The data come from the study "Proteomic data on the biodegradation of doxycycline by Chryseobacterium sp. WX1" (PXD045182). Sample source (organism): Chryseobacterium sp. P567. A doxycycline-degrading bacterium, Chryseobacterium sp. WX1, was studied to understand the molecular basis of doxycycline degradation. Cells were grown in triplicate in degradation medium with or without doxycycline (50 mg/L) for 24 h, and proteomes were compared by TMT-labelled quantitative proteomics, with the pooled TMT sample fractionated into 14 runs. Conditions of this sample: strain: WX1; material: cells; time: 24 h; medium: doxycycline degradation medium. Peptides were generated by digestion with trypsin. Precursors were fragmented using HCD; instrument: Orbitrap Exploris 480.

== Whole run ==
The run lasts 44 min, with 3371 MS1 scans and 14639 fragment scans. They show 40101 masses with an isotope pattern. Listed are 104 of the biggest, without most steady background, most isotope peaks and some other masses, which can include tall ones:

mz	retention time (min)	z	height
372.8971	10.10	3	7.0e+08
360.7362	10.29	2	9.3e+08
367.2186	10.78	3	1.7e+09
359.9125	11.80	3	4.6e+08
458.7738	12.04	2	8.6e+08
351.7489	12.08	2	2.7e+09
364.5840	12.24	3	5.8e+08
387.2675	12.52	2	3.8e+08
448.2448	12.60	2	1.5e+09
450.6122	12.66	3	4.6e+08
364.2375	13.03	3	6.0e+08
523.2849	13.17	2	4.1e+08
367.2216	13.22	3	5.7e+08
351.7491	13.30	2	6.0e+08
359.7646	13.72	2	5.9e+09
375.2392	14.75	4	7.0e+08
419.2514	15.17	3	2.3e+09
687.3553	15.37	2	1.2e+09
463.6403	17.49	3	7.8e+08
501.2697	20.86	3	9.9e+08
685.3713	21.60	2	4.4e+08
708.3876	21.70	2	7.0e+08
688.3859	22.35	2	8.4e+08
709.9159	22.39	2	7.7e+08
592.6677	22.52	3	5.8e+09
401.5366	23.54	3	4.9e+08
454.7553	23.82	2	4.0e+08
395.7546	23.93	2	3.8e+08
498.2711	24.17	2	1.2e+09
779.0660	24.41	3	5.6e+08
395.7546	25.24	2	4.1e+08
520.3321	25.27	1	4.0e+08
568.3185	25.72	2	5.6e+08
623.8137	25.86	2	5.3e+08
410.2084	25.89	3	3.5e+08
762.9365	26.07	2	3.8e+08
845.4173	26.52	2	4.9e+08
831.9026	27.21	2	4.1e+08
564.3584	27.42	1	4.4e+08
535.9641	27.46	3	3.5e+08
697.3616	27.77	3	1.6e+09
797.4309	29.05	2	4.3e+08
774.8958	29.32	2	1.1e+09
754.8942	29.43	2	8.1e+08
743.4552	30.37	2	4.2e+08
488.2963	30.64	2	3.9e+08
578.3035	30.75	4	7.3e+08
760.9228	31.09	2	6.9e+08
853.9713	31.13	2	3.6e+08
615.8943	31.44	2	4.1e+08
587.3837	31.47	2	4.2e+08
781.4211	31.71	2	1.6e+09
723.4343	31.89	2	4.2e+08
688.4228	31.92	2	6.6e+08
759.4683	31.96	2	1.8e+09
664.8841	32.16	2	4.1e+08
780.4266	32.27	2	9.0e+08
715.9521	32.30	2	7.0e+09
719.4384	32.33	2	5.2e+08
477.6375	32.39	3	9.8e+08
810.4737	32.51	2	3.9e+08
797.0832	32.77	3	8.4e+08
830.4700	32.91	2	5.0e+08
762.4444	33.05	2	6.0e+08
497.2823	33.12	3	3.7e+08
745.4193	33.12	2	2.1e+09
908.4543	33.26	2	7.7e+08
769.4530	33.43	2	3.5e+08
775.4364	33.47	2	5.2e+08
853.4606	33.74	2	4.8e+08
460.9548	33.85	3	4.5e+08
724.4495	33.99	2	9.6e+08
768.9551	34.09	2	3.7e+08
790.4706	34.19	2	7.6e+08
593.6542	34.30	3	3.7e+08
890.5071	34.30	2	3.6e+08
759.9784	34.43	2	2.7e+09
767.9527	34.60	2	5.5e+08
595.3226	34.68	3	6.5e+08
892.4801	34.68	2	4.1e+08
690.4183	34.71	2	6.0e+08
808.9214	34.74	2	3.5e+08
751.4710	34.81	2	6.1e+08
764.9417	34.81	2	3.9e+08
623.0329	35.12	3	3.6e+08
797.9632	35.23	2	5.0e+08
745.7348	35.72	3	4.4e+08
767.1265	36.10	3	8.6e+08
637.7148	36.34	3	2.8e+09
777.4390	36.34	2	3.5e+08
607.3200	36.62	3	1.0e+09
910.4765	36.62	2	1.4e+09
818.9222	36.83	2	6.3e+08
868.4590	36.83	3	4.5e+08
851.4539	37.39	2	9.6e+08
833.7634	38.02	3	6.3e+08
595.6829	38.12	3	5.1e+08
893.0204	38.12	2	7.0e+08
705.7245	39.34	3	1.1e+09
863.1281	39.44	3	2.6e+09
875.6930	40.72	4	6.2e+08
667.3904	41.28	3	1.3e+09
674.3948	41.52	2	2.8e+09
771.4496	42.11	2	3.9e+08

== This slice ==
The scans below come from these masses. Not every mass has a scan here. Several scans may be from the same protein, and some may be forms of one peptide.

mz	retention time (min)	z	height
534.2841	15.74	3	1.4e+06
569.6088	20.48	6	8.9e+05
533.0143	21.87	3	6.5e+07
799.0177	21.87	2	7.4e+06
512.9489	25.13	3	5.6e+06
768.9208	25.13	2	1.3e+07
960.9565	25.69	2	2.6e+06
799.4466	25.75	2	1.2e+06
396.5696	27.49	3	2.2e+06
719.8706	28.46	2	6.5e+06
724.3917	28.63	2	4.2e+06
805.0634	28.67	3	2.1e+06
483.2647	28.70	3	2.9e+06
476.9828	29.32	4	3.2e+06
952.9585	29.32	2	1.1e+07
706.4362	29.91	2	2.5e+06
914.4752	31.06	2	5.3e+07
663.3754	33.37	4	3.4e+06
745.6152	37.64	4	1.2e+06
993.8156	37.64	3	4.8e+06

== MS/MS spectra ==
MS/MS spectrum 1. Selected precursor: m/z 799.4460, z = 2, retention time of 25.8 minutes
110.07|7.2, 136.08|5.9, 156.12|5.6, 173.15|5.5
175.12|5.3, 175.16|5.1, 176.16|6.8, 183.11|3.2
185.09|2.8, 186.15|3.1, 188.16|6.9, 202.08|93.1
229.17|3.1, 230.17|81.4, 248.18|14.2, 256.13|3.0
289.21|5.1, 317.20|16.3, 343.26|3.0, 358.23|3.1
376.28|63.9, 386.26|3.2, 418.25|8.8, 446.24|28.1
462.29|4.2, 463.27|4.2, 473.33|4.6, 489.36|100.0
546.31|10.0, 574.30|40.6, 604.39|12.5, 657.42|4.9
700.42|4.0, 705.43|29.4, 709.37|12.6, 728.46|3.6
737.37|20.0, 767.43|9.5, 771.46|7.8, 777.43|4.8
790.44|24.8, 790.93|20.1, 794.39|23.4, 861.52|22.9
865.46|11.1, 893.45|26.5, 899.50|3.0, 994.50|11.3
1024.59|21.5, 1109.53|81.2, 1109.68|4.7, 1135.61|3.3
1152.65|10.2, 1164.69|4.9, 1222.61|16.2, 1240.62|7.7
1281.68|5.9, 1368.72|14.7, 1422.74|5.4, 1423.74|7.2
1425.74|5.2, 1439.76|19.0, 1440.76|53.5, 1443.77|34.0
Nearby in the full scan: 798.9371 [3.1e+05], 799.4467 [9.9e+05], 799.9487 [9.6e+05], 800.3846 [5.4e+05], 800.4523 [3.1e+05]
Top hit: (+229.16)-SEQYGVTDIK(+229.16) 50%; else (+229.16)-SEQYGVTDLK(+229.16) 50%
The sequence fits with Ile and with Leu.
Marked peaks (first sequence):
376.28: y1
489.36: y2
604.39: y3
705.43: y4
861.52: y6
1024.59: y7
1152.65: y8
1281.68: y9
317.20: b1
446.24: b2
574.30: b3
737.37: b4
794.39: b5
893.45: b6
994.50: b7
1109.53: b8
1222.61: b9
1135.61: y8-NH3
289.21: a1
418.25: a2
546.31: a3
709.37: a4
865.46: a6
790.44: p-H2O^2
790.93: p-NH3^2
136.08: Imm-Y
230.17: intact tag

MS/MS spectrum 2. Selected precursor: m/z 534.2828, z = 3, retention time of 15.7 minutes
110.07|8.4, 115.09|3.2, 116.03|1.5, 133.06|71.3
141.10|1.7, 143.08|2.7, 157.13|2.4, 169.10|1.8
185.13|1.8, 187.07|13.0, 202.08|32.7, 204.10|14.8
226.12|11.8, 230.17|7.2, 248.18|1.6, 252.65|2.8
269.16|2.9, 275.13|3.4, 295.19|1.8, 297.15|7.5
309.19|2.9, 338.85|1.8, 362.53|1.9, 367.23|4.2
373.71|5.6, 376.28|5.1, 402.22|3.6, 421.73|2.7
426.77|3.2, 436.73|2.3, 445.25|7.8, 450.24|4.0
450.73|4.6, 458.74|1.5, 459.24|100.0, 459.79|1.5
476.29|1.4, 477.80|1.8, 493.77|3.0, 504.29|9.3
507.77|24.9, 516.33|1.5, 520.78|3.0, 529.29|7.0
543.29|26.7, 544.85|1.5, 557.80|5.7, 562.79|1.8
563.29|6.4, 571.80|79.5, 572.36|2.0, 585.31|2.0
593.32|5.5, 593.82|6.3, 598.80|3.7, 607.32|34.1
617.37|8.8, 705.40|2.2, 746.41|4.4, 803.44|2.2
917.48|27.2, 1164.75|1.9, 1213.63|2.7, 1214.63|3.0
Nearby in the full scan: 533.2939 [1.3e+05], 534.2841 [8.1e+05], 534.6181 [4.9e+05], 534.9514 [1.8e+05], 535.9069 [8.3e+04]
Top hit: (+229.16)-HHIEGNPAGAIAAN 99%
Marked peaks:
133.06: y1
204.10: y2
275.13: y3
367.23: b1
504.29: b2
252.65: b2^2
617.37: b3
309.19: b3^2
746.41: b4
373.71: b4^2
803.44: b5
402.22: b5^2
917.48: b6
459.24: b6^2
507.77: b7^2
543.29: b8^2
571.80: b9^2
1213.63: b10
607.32: b10^2
116.03: y1-NH3
187.07: y2-NH3
450.24: b6-H2O^2
450.73: b6-NH3^2
562.79: b9-H2O^2
563.29: b9-NH3^2
598.80: b10-NH3^2
476.29: a2
115.09: AA-CO internal
141.10: PA-CO internal
143.08: AA internal
157.13: AI-CO internal
169.10: PA internal
185.13: AI internal
226.12: PAG internal
297.15: PAGA internal
110.07: Imm-H
230.17: intact tag
1214.63: b10 13C

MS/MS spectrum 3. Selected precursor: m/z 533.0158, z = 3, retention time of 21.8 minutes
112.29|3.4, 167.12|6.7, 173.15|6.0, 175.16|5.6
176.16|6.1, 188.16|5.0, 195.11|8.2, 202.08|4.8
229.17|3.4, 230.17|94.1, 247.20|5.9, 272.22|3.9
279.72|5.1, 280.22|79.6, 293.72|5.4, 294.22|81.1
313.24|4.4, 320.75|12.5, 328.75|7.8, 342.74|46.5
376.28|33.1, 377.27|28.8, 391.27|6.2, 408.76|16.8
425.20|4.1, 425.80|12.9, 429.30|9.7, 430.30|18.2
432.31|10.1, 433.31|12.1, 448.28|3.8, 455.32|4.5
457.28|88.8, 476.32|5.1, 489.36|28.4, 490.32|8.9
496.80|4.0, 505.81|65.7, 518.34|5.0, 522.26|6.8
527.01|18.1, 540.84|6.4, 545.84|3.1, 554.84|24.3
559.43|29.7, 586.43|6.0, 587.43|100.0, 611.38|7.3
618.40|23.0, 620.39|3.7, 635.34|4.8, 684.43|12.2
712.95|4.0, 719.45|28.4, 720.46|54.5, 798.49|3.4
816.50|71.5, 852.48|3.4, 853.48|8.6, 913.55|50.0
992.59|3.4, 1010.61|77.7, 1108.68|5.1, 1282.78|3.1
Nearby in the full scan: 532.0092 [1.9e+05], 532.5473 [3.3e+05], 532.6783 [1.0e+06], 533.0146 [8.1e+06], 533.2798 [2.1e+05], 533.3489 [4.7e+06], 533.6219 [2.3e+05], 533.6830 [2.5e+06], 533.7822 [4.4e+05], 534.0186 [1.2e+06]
Top hit: (+229.16)-K(+229.16)PPPTEIK(+229.16) 99%
Marked peaks:
376.28: y1
489.36: y2
618.40: y3
719.45: y4
816.50: y5
408.76: y5^2
913.55: y6
457.28: y6^2
1010.61: y7
505.81: y7^2
587.43: b1
294.22: b1^2
342.74: b2^2
391.27: b3^2
490.32: b5^2
1108.68: b6
554.84: b6^2
611.38: b7^2
798.49: y5-H2O
448.28: y6-H2O^2
992.59: y7-H2O
496.80: y7-H2O^2
545.84: b6-H2O^2
559.43: a1
527.01: p-H2O^3
167.12: PP-CO internal
195.11: PP internal
425.20: PPTE internal
522.26: PPPTE internal
635.34: PPPTEI internal
230.17: intact tag

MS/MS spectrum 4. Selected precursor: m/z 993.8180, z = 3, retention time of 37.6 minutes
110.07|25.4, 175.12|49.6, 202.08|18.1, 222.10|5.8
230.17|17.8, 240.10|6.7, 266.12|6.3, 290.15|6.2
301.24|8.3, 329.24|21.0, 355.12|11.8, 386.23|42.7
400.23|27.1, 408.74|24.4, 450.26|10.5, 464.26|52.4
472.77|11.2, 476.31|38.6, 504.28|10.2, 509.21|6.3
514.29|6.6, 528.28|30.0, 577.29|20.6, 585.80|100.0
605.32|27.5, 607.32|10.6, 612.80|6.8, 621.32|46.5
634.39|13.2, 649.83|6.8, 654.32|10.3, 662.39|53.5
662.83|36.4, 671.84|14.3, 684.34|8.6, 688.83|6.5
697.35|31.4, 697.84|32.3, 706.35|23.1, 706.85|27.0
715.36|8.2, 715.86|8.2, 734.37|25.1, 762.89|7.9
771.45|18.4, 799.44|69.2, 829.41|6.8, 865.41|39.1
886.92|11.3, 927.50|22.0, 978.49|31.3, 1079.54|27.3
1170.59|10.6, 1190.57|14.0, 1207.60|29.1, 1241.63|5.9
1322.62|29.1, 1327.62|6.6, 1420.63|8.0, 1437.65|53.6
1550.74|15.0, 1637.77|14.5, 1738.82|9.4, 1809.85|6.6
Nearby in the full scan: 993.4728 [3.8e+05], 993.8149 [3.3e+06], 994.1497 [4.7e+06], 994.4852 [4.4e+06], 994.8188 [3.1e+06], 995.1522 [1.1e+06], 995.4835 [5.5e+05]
Top hit: (+229.16)-VFWHQQDATSLN(+0.98)DQTLMETTLDR 99%
Marked peaks:
175.12: y1
290.15: y2
504.28: y4
605.32: y5
734.37: y6
865.41: y7
978.49: y8
1079.54: y9
1207.60: y10
1322.62: y11
1437.65: y12
1550.74: y13
1637.77: y14
1738.82: y15
1809.85: y16
329.24: b1
476.31: b2
662.39: b3
799.44: b4
400.23: b4^2
927.50: b5
464.26: b5^2
528.28: b6^2
1170.59: b7
585.80: b7^2
1241.63: b8
621.32: b8^2
671.84: b9^2
715.36: b10^2
829.41: b12^2
886.92: b13^2
1190.57: y10-NH3
1420.63: y12-NH3
577.29: b7-NH3^2
612.80: b8-NH3^2
662.83: b9-H2O^2
706.35: b10-H2O^2
706.85: b10-NH3^2
762.89: b11-H2O^2
301.24: a1
634.39: a3
771.45: a4
266.12: HQ internal
509.21: HQQD internal
110.07: Imm-H
230.17: intact tag
715.86: b10^2 13C

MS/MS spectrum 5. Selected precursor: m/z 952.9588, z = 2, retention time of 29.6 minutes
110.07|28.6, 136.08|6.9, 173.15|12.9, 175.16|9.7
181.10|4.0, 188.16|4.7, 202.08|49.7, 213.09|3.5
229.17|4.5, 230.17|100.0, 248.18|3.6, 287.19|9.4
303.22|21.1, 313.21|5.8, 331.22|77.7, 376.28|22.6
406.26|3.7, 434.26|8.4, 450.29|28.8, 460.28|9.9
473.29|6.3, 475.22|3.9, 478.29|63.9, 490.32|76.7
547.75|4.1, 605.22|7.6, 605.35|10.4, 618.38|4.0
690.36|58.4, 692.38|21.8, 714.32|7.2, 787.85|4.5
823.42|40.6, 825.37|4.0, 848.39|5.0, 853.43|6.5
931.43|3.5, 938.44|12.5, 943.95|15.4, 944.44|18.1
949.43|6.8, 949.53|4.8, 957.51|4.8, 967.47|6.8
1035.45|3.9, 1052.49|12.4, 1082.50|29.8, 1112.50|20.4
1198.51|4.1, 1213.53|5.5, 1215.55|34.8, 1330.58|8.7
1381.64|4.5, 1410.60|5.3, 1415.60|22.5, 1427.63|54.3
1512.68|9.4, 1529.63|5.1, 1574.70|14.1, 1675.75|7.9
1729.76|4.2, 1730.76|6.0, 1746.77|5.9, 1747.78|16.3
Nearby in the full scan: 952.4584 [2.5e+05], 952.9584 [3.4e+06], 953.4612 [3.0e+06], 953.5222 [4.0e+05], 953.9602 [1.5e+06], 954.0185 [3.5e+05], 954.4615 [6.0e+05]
Top hit: (+229.16)-TFPDYNDMSDNK(+229.16) 99%
Marked peaks:
376.28: y1
490.32: y2
605.35: y3
692.38: y4
823.42: y5
938.44: y6
1052.49: y7
1215.55: y8
1330.58: y9
1427.63: y10
714.32: y10^2
1574.70: y11
787.85: y11^2
331.22: b1
478.29: b2
690.36: b4
853.43: b5
967.47: b6
1082.50: b7
1213.53: b8
1415.60: b10
1529.63: b11
473.29: y2-NH3
1035.45: y7-NH3
1410.60: y10-NH3
460.28: b2-H2O
303.22: a1
450.29: a2
943.95: p-H2O^2
944.44: p-NH3^2
213.09: PD internal
605.22: PDYND internal
136.08: Imm-Y
230.17: intact tag

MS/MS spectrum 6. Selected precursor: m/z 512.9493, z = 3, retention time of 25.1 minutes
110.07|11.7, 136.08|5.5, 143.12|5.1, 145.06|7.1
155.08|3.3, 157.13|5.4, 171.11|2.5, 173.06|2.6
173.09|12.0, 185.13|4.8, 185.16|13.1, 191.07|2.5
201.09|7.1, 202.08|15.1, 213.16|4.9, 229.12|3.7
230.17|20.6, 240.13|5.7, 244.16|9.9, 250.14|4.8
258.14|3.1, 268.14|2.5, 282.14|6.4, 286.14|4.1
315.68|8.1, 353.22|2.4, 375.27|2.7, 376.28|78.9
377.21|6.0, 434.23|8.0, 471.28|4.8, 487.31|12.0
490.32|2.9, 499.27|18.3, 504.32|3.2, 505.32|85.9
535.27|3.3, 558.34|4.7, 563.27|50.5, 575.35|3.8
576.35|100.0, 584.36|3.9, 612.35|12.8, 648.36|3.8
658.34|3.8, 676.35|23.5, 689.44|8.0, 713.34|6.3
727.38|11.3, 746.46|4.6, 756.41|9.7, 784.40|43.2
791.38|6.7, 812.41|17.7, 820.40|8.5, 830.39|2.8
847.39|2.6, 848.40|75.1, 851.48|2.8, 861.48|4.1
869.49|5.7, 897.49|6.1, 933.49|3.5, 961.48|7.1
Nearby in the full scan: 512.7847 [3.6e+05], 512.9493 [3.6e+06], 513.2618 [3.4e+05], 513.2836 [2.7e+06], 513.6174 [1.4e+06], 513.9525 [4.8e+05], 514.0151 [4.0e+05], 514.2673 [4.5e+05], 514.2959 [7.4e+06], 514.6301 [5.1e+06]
Top hit: (+229.16)-M(+15.99)GELN(+0.98)GLAEK(+229.16) 99%
Marked peaks:
376.28: y1
505.32: y2
576.35: y3
689.44: y4
746.46: y5
861.48: y6
377.21: b1
434.23: b2
563.27: b3
676.35: b4
791.38: b5
848.40: b6
961.48: b7
487.31: y2-H2O
244.16: y2-H2O^2
558.34: y3-H2O
499.27: b3-CH4SO
612.35: b4-CH4SO
658.34: b4-H2O
727.38: b5-CH4SO
784.40: b6-CH4SO
830.39: b6-H2O
897.49: b7-CH4SO
535.27: a3
648.36: a4
820.40: a6
933.49: a7
143.12: GL-CO internal
145.06: N(+0.98)G-CO internal
157.13: LA-CO internal
171.11: GL internal
173.06: N(+0.98)G internal
173.09: AE-CO internal
185.13: LA internal
201.09: AE internal
229.12: LN(+0.98) internal
286.14: LN(+0.98)G internal
230.17: intact tag

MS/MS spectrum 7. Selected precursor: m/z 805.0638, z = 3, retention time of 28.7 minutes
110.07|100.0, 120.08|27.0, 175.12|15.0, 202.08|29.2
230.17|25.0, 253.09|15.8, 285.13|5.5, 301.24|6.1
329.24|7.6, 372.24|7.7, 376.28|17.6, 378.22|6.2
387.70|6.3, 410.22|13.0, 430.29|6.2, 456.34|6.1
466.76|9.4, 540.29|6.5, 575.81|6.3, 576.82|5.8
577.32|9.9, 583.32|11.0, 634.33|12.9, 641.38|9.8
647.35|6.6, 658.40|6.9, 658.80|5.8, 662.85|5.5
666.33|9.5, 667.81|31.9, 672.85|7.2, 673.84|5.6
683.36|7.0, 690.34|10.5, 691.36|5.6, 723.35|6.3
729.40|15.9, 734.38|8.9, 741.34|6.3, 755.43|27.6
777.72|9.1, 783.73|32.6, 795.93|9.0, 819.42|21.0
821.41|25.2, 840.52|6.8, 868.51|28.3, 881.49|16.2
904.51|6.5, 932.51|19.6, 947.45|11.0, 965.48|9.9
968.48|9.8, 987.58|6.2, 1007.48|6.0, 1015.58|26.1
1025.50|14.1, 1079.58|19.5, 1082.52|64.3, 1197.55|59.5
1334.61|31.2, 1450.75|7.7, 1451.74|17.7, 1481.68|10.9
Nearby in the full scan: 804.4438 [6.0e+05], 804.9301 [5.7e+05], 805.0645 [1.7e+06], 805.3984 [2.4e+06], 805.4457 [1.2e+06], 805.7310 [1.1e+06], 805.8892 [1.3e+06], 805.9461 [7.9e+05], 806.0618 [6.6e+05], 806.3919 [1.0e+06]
Top hit: (+229.16)-VTM(+15.99)QNLFHDGGFSSSGVTQR 99%
Marked peaks:
175.12: y1
647.35: y6
734.38: y7
821.41: y8
968.48: y9
1025.50: y10
1082.52: y11
1197.55: y12
1334.61: y13
667.81: y13^2
1481.68: y14
741.34: y14^2
329.24: b1
430.29: b2
577.32: b3
819.42: b5
932.51: b6
1079.58: b7
666.33: b9^2
723.35: b11^2
658.80: y13-H2O^2
641.38: b4-CH4SO
755.43: b5-CH4SO
868.51: b6-CH4SO
1015.58: b7-CH4SO
301.24: a1
904.51: a6
783.73: p-CH4SO^3
253.09: HD internal
285.13: FH internal
110.07: Imm-H
120.08: Imm-F
230.17: intact tag

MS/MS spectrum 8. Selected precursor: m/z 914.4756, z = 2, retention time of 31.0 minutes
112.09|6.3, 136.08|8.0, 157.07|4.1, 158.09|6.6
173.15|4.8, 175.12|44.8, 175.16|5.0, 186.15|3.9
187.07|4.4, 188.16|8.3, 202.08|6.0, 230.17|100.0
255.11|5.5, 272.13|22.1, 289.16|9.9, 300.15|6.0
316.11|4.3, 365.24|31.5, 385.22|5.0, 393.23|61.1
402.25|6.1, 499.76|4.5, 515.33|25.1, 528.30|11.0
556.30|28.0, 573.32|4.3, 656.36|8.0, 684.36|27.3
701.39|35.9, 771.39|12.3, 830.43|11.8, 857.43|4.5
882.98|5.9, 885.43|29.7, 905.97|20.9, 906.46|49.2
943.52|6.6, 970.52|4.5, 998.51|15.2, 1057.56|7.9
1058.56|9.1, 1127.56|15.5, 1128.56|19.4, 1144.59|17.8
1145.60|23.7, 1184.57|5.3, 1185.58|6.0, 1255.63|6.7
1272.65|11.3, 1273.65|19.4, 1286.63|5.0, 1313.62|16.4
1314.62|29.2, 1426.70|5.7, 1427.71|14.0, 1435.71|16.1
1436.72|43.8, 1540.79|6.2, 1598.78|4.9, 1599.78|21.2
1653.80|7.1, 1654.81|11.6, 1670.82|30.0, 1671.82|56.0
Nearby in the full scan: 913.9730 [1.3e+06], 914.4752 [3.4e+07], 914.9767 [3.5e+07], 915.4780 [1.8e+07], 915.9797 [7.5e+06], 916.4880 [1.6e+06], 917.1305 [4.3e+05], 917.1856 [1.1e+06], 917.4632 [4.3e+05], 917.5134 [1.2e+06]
Top hit: (+229.16)-YYQSNIEGELINR 50%; else (+229.16)-YYQSNIEGEIINR 50%
The sequence fits with Ile and with Leu.
Marked peaks (first sequence):
175.12: y1
289.16: y2
402.25: y3
515.33: y4
701.39: y6
830.43: y7
943.52: y8
1057.56: y9
1144.59: y10
1272.65: y11
1435.71: y12
393.23: b1
556.30: b2
684.36: b3
771.39: b4
885.43: b5
998.51: b6
1127.56: b7
1184.57: b8
1313.62: b9
1426.70: b10
158.09: y1-NH3
272.13: y2-NH3
385.22: y3-NH3
1255.63: y11-NH3
365.24: a1
528.30: a2
656.36: a3
857.43: a5
970.52: a6
905.97: p-NH3^2
187.07: EG internal
300.15: IEG internal
316.11: EGE internal
112.09: Imm-R-NH3
136.08: Imm-Y
230.17: intact tag
1058.56: y9 13C
1128.56: b7 13C
1145.60: y10 13C
1185.58: b8 13C

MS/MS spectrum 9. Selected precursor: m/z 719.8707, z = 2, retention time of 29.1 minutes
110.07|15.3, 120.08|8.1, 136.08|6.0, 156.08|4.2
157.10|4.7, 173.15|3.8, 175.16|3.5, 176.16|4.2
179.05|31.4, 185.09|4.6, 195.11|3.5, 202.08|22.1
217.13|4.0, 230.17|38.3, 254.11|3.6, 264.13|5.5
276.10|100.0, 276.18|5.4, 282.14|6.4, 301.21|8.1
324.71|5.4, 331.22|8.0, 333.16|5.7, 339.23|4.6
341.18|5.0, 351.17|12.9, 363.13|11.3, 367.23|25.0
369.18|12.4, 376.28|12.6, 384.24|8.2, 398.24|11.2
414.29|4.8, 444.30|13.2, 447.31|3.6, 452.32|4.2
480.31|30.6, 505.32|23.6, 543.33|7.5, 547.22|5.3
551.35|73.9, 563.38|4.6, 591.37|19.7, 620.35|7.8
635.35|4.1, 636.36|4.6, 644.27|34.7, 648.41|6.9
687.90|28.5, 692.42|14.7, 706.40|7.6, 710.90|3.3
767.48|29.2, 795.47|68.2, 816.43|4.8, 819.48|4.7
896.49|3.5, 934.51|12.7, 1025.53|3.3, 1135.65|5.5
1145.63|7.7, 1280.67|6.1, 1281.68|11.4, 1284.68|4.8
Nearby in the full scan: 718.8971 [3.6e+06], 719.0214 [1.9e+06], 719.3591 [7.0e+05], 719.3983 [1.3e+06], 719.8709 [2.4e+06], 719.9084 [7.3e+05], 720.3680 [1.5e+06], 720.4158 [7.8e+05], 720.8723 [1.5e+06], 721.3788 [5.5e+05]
Top hit: (+229.16)-HLAPFPPSSPC(+57.02) 99%
Marked peaks:
179.05: y1
276.10: y2
363.13: y3
547.22: y5
644.27: y6
367.23: b1
480.31: b2
551.35: b3
648.41: b4
795.47: b5
398.24: b5^2
1145.63: b9-H2O
339.23: a1
452.32: a2
767.48: a5
157.10: PS-CO internal
185.09: PS internal
195.11: PP internal
264.13: PPS-H2O internal
282.14: PPS internal
369.18: PPSS internal
110.07: Imm-H
120.08: Imm-F
230.17: intact tag

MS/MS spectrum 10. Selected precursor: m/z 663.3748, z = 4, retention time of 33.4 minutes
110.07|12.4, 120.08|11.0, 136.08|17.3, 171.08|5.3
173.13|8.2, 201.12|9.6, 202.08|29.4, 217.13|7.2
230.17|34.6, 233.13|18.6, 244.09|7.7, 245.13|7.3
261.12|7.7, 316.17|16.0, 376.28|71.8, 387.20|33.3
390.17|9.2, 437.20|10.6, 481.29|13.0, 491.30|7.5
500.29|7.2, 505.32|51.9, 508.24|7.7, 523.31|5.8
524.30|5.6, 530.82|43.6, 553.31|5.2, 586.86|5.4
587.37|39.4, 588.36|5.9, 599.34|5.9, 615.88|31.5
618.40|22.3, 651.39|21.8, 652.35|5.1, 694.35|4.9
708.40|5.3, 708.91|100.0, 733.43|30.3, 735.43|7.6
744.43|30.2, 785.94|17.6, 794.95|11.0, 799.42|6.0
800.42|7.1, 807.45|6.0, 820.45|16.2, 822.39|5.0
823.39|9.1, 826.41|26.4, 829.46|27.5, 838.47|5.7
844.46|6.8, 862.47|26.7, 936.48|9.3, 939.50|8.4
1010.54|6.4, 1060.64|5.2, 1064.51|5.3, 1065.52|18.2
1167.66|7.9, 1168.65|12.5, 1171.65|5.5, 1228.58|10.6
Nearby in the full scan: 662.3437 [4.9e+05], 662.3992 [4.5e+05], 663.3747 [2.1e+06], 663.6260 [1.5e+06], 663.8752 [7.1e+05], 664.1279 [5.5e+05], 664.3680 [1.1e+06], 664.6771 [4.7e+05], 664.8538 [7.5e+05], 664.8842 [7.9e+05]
Top hit: (+229.16)-K(+229.16)TGSEVIGADATSIEDLEK(+229.16) 99%
Marked peaks:
376.28: y1
505.32: y2
618.40: y3
733.43: y4
862.47: y5
481.29: b5^2
1060.64: b6
530.82: b6^2
587.37: b7^2
615.88: b8^2
651.39: b9^2
708.91: b10^2
744.43: b11^2
794.95: b12^2
838.47: b13^2
844.46: y5-H2O
735.43: b11-H2O^2
785.94: b12-H2O^2
829.46: b13-H2O^2
173.13: SI-CO internal
201.12: SI internal
244.09: GAD internal
230.17: intact tag

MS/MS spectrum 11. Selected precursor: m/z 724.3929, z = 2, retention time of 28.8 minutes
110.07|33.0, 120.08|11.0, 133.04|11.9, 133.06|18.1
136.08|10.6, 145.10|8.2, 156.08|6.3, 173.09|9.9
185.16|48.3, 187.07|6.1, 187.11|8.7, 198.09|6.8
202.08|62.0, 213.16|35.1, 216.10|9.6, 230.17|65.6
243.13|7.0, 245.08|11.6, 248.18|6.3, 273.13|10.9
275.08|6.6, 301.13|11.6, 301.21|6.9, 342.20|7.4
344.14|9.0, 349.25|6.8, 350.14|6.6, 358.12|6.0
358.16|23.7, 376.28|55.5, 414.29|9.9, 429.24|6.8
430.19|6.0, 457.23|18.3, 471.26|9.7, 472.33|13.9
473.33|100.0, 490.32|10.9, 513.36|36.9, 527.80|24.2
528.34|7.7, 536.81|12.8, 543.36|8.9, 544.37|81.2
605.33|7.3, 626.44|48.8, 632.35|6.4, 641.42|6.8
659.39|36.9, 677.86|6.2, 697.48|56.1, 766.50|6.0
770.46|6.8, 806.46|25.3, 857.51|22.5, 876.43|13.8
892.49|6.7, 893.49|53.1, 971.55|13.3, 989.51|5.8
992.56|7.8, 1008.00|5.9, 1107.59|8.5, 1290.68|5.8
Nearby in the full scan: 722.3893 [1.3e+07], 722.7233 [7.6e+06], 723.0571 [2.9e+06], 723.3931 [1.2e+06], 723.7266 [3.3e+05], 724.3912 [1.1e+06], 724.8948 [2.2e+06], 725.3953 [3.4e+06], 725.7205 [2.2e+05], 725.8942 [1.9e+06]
Top hit: (+229.16)-AIVIAC(+57.02)NTATAN 99%
Marked peaks:
133.06: y1
301.21: b1
414.29: b2
513.36: b3
626.44: b4
697.48: b5
857.51: b6
971.55: b7
187.07: y2-NH3
133.04: Imm-C(cam)
230.17: intact tag

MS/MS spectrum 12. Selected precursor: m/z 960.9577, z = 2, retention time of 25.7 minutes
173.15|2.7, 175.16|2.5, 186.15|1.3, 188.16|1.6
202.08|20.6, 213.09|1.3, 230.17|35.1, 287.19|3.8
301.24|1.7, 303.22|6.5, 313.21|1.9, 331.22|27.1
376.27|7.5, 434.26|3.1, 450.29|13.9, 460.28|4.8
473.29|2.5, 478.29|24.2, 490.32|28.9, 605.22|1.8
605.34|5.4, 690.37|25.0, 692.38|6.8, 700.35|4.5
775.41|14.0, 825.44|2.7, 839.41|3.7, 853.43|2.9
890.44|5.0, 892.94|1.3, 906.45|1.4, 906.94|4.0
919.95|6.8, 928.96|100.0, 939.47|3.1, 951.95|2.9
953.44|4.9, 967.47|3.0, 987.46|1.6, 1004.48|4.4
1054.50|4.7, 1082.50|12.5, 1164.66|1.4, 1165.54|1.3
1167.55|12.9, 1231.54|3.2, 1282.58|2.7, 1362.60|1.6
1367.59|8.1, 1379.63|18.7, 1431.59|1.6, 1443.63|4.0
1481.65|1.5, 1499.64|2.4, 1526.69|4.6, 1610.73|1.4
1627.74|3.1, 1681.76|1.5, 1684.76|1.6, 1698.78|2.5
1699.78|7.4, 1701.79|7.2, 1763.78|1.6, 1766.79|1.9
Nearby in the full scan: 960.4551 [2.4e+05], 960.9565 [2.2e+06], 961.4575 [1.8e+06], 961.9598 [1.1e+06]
Relative to scan 5, this peptide measures about 16.00 Da heavier. Shared peaks include scan 5's b4, b5, b6, b7, y1, y2, y3 and y4. Moved by the same mass: that scan's b10 to 1431.59, y5 to 839.41, y8 to 1231.54, y10 to 1443.63.
Top hit: (+229.16)-TFPDYNDM(+15.99)SDNK(+229.16) 99%
Marked peaks:
376.27: y1
490.32: y2
605.34: y3
692.38: y4
839.41: y5
1231.54: y8
1443.63: y10
331.22: b1
478.29: b2
690.37: b4
853.43: b5
967.47: b6
1082.50: b7
1431.59: b10
473.29: y2-NH3
775.41: y5-CH4SO
890.44: y6-CH4SO
1004.48: y7-CH4SO
1167.55: y8-CH4SO
1282.58: y9-CH4SO
1379.63: y10-CH4SO
1526.69: y11-CH4SO
460.28: b2-H2O
1165.54: b8-CH4SO
1367.59: b10-CH4SO
303.22: a1
450.29: a2
825.44: a5
939.47: a6
1054.50: a7
928.96: p-CH4SO^2
951.95: p-H2O^2
605.22: PDYND internal
230.17: intact tag

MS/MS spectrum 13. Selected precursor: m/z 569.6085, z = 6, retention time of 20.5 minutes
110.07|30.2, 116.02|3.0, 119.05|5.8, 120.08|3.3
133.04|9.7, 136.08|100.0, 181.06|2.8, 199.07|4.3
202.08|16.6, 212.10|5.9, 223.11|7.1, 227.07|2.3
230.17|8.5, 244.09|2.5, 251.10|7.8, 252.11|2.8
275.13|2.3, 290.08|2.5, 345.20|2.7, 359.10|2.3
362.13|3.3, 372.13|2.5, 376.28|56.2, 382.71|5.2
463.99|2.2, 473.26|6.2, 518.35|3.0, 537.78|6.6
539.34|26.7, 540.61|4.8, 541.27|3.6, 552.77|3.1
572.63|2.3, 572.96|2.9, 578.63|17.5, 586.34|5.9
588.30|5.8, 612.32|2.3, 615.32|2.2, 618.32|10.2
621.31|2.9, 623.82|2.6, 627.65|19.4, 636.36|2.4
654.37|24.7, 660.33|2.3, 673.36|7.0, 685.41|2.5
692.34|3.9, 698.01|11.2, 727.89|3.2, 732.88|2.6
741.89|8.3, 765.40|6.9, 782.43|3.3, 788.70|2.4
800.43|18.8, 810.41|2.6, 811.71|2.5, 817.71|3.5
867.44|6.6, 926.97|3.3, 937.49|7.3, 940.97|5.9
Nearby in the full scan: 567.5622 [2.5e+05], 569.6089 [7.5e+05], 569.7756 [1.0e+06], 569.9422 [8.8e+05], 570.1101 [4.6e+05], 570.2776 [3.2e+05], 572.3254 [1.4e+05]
Top hit: (+229.16)-DQLVDHHTAVHHNFPNC(+57.02)ESYQN(+0.98)YK(+229.16) 90%
Marked peaks:
376.28: y1
539.34: y2
654.37: y3
782.43: y4
345.20: b1
473.26: b2
586.34: b3
685.41: b4
800.43: b5
937.49: b6
537.78: b7^2
588.30: b8^2
623.82: b9^2
673.36: b10^2
741.89: b11^2
810.41: b12^2
540.61: b12^3
867.44: b13^2
578.63: b13^3
940.97: b14^2
627.65: b14^3
698.01: b16^3
636.36: y3-H2O
765.40: y4-NH3
732.88: b11-H2O^2
212.10: PN internal
223.11: SY-CO internal
244.09: QN(+0.98) internal
251.10: SY internal
252.11: HN internal
275.13: HH internal
290.08: C(+57.02)E internal
372.13: PNC(+57.02) internal
110.07: Imm-H
120.08: Imm-F
133.04: Imm-C(cam)
136.08: Imm-Y
230.17: intact tag

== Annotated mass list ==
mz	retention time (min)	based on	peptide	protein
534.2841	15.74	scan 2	(+229.16)-HHIEGNPAGAIAAN	BrxA/BrxB family bacilliredoxin (A0A1Z3W628)
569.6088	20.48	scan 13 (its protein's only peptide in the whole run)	(+229.16)-DQLVDHHTAVHHNFPNC(+57.02)ESYQN(+0.98)YK(+229.16)	sufD (rests on one peptide)
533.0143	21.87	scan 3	(+229.16)-K(+229.16)PPPTEIK(+229.16)	Biopolymer transporter ExbD (A0A411DI18)
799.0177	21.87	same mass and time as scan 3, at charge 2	(+229.16)-K(+229.16)PPPTEIK(+229.16)	Biopolymer transporter ExbD (A0A411DI18)
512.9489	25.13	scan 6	(+229.16)-M(+15.99)GELN(+0.98)GLAEK(+229.16)	Enoyl-[acyl-carrier-protein] reductase [NADH] (A0A1N7KKF4)
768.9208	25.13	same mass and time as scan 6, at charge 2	(+229.16)-M(+15.99)GELN(+0.98)GLAEK(+229.16)	Enoyl-[acyl-carrier-protein] reductase [NADH] (A0A1N7KKF4)
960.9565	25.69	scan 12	(+229.16)-TFPDYNDM(+15.99)SDNK(+229.16)	Enoyl-[acyl-carrier-protein] reductase [NADH] (A0A1N7KKF4)
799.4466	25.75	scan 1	(+229.16)-SEQYGVTDIK(+229.16) (I or L uncertain)	Biopolymer transporter ExbD (A0A411DI18)
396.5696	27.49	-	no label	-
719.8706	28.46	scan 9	(+229.16)-HLAPFPPSSPC(+57.02)	BrxA/BrxB family bacilliredoxin (A0A1Z3W628)
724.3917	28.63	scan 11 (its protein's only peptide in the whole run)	(+229.16)-AIVIAC(+57.02)NTATAN	murI (rests on one peptide)
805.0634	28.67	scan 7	(+229.16)-VTM(+15.99)QNLFHDGGFSSSGVTQR	Enoyl-[acyl-carrier-protein] reductase [NADH] (A0A1N7KKF4)
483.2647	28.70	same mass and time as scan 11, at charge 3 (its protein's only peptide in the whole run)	(+229.16)-AIVIAC(+57.02)NTATAN	murI (rests on one peptide)
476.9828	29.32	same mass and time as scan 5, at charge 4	(+229.16)-TFPDYNDMSDNK(+229.16)	Enoyl-[acyl-carrier-protein] reductase [NADH] (A0A1N7KKF4)
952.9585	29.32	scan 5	(+229.16)-TFPDYNDMSDNK(+229.16)	Enoyl-[acyl-carrier-protein] reductase [NADH] (A0A1N7KKF4)
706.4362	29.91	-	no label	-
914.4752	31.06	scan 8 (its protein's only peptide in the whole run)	(+229.16)-YYQSNIEGELINR (I or L uncertain)	aroQ (rests on one peptide)
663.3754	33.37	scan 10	(+229.16)-K(+229.16)TGSEVIGADATSIEDLEK(+229.16)	Enoyl-[acyl-carrier-protein] reductase [NADH] (A0A1N7KKF4)
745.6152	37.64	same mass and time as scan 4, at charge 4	(+229.16)-VFWHQQDATSLN(+0.98)DQTLMETTLDR	Biopolymer transporter ExbD (A0A411DI18)
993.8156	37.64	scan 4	(+229.16)-VFWHQQDATSLN(+0.98)DQTLMETTLDR	Biopolymer transporter ExbD (A0A411DI18)

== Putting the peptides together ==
- Scans 1, 3 and 4: 3 peptides of Biopolymer transporter ExbD (EU348_01925, A0A411DI18, Chryseobacterium indologenes). These scans cover residues 67-74, 89-111 and 158-167 of its 189 residues.
- Scans 2 and 9: 2 peptides of BrxA/BrxB family bacilliredoxin (EG352_14525, A0A1Z3W628, Chryseobacterium indologenes). These scans cover residues 88-98 and 114-127 of its 136 residues.
- Scans 5, 6, 7, 10 and 12: 4 peptides of Enoyl-[acyl-carrier-protein] reductase [NADH] (CRDW_03280, A0A1N7KKF4, Chryseobacterium gambrini). These scans cover residues 48-75, 155-166 and 242-261 of its 269 residues.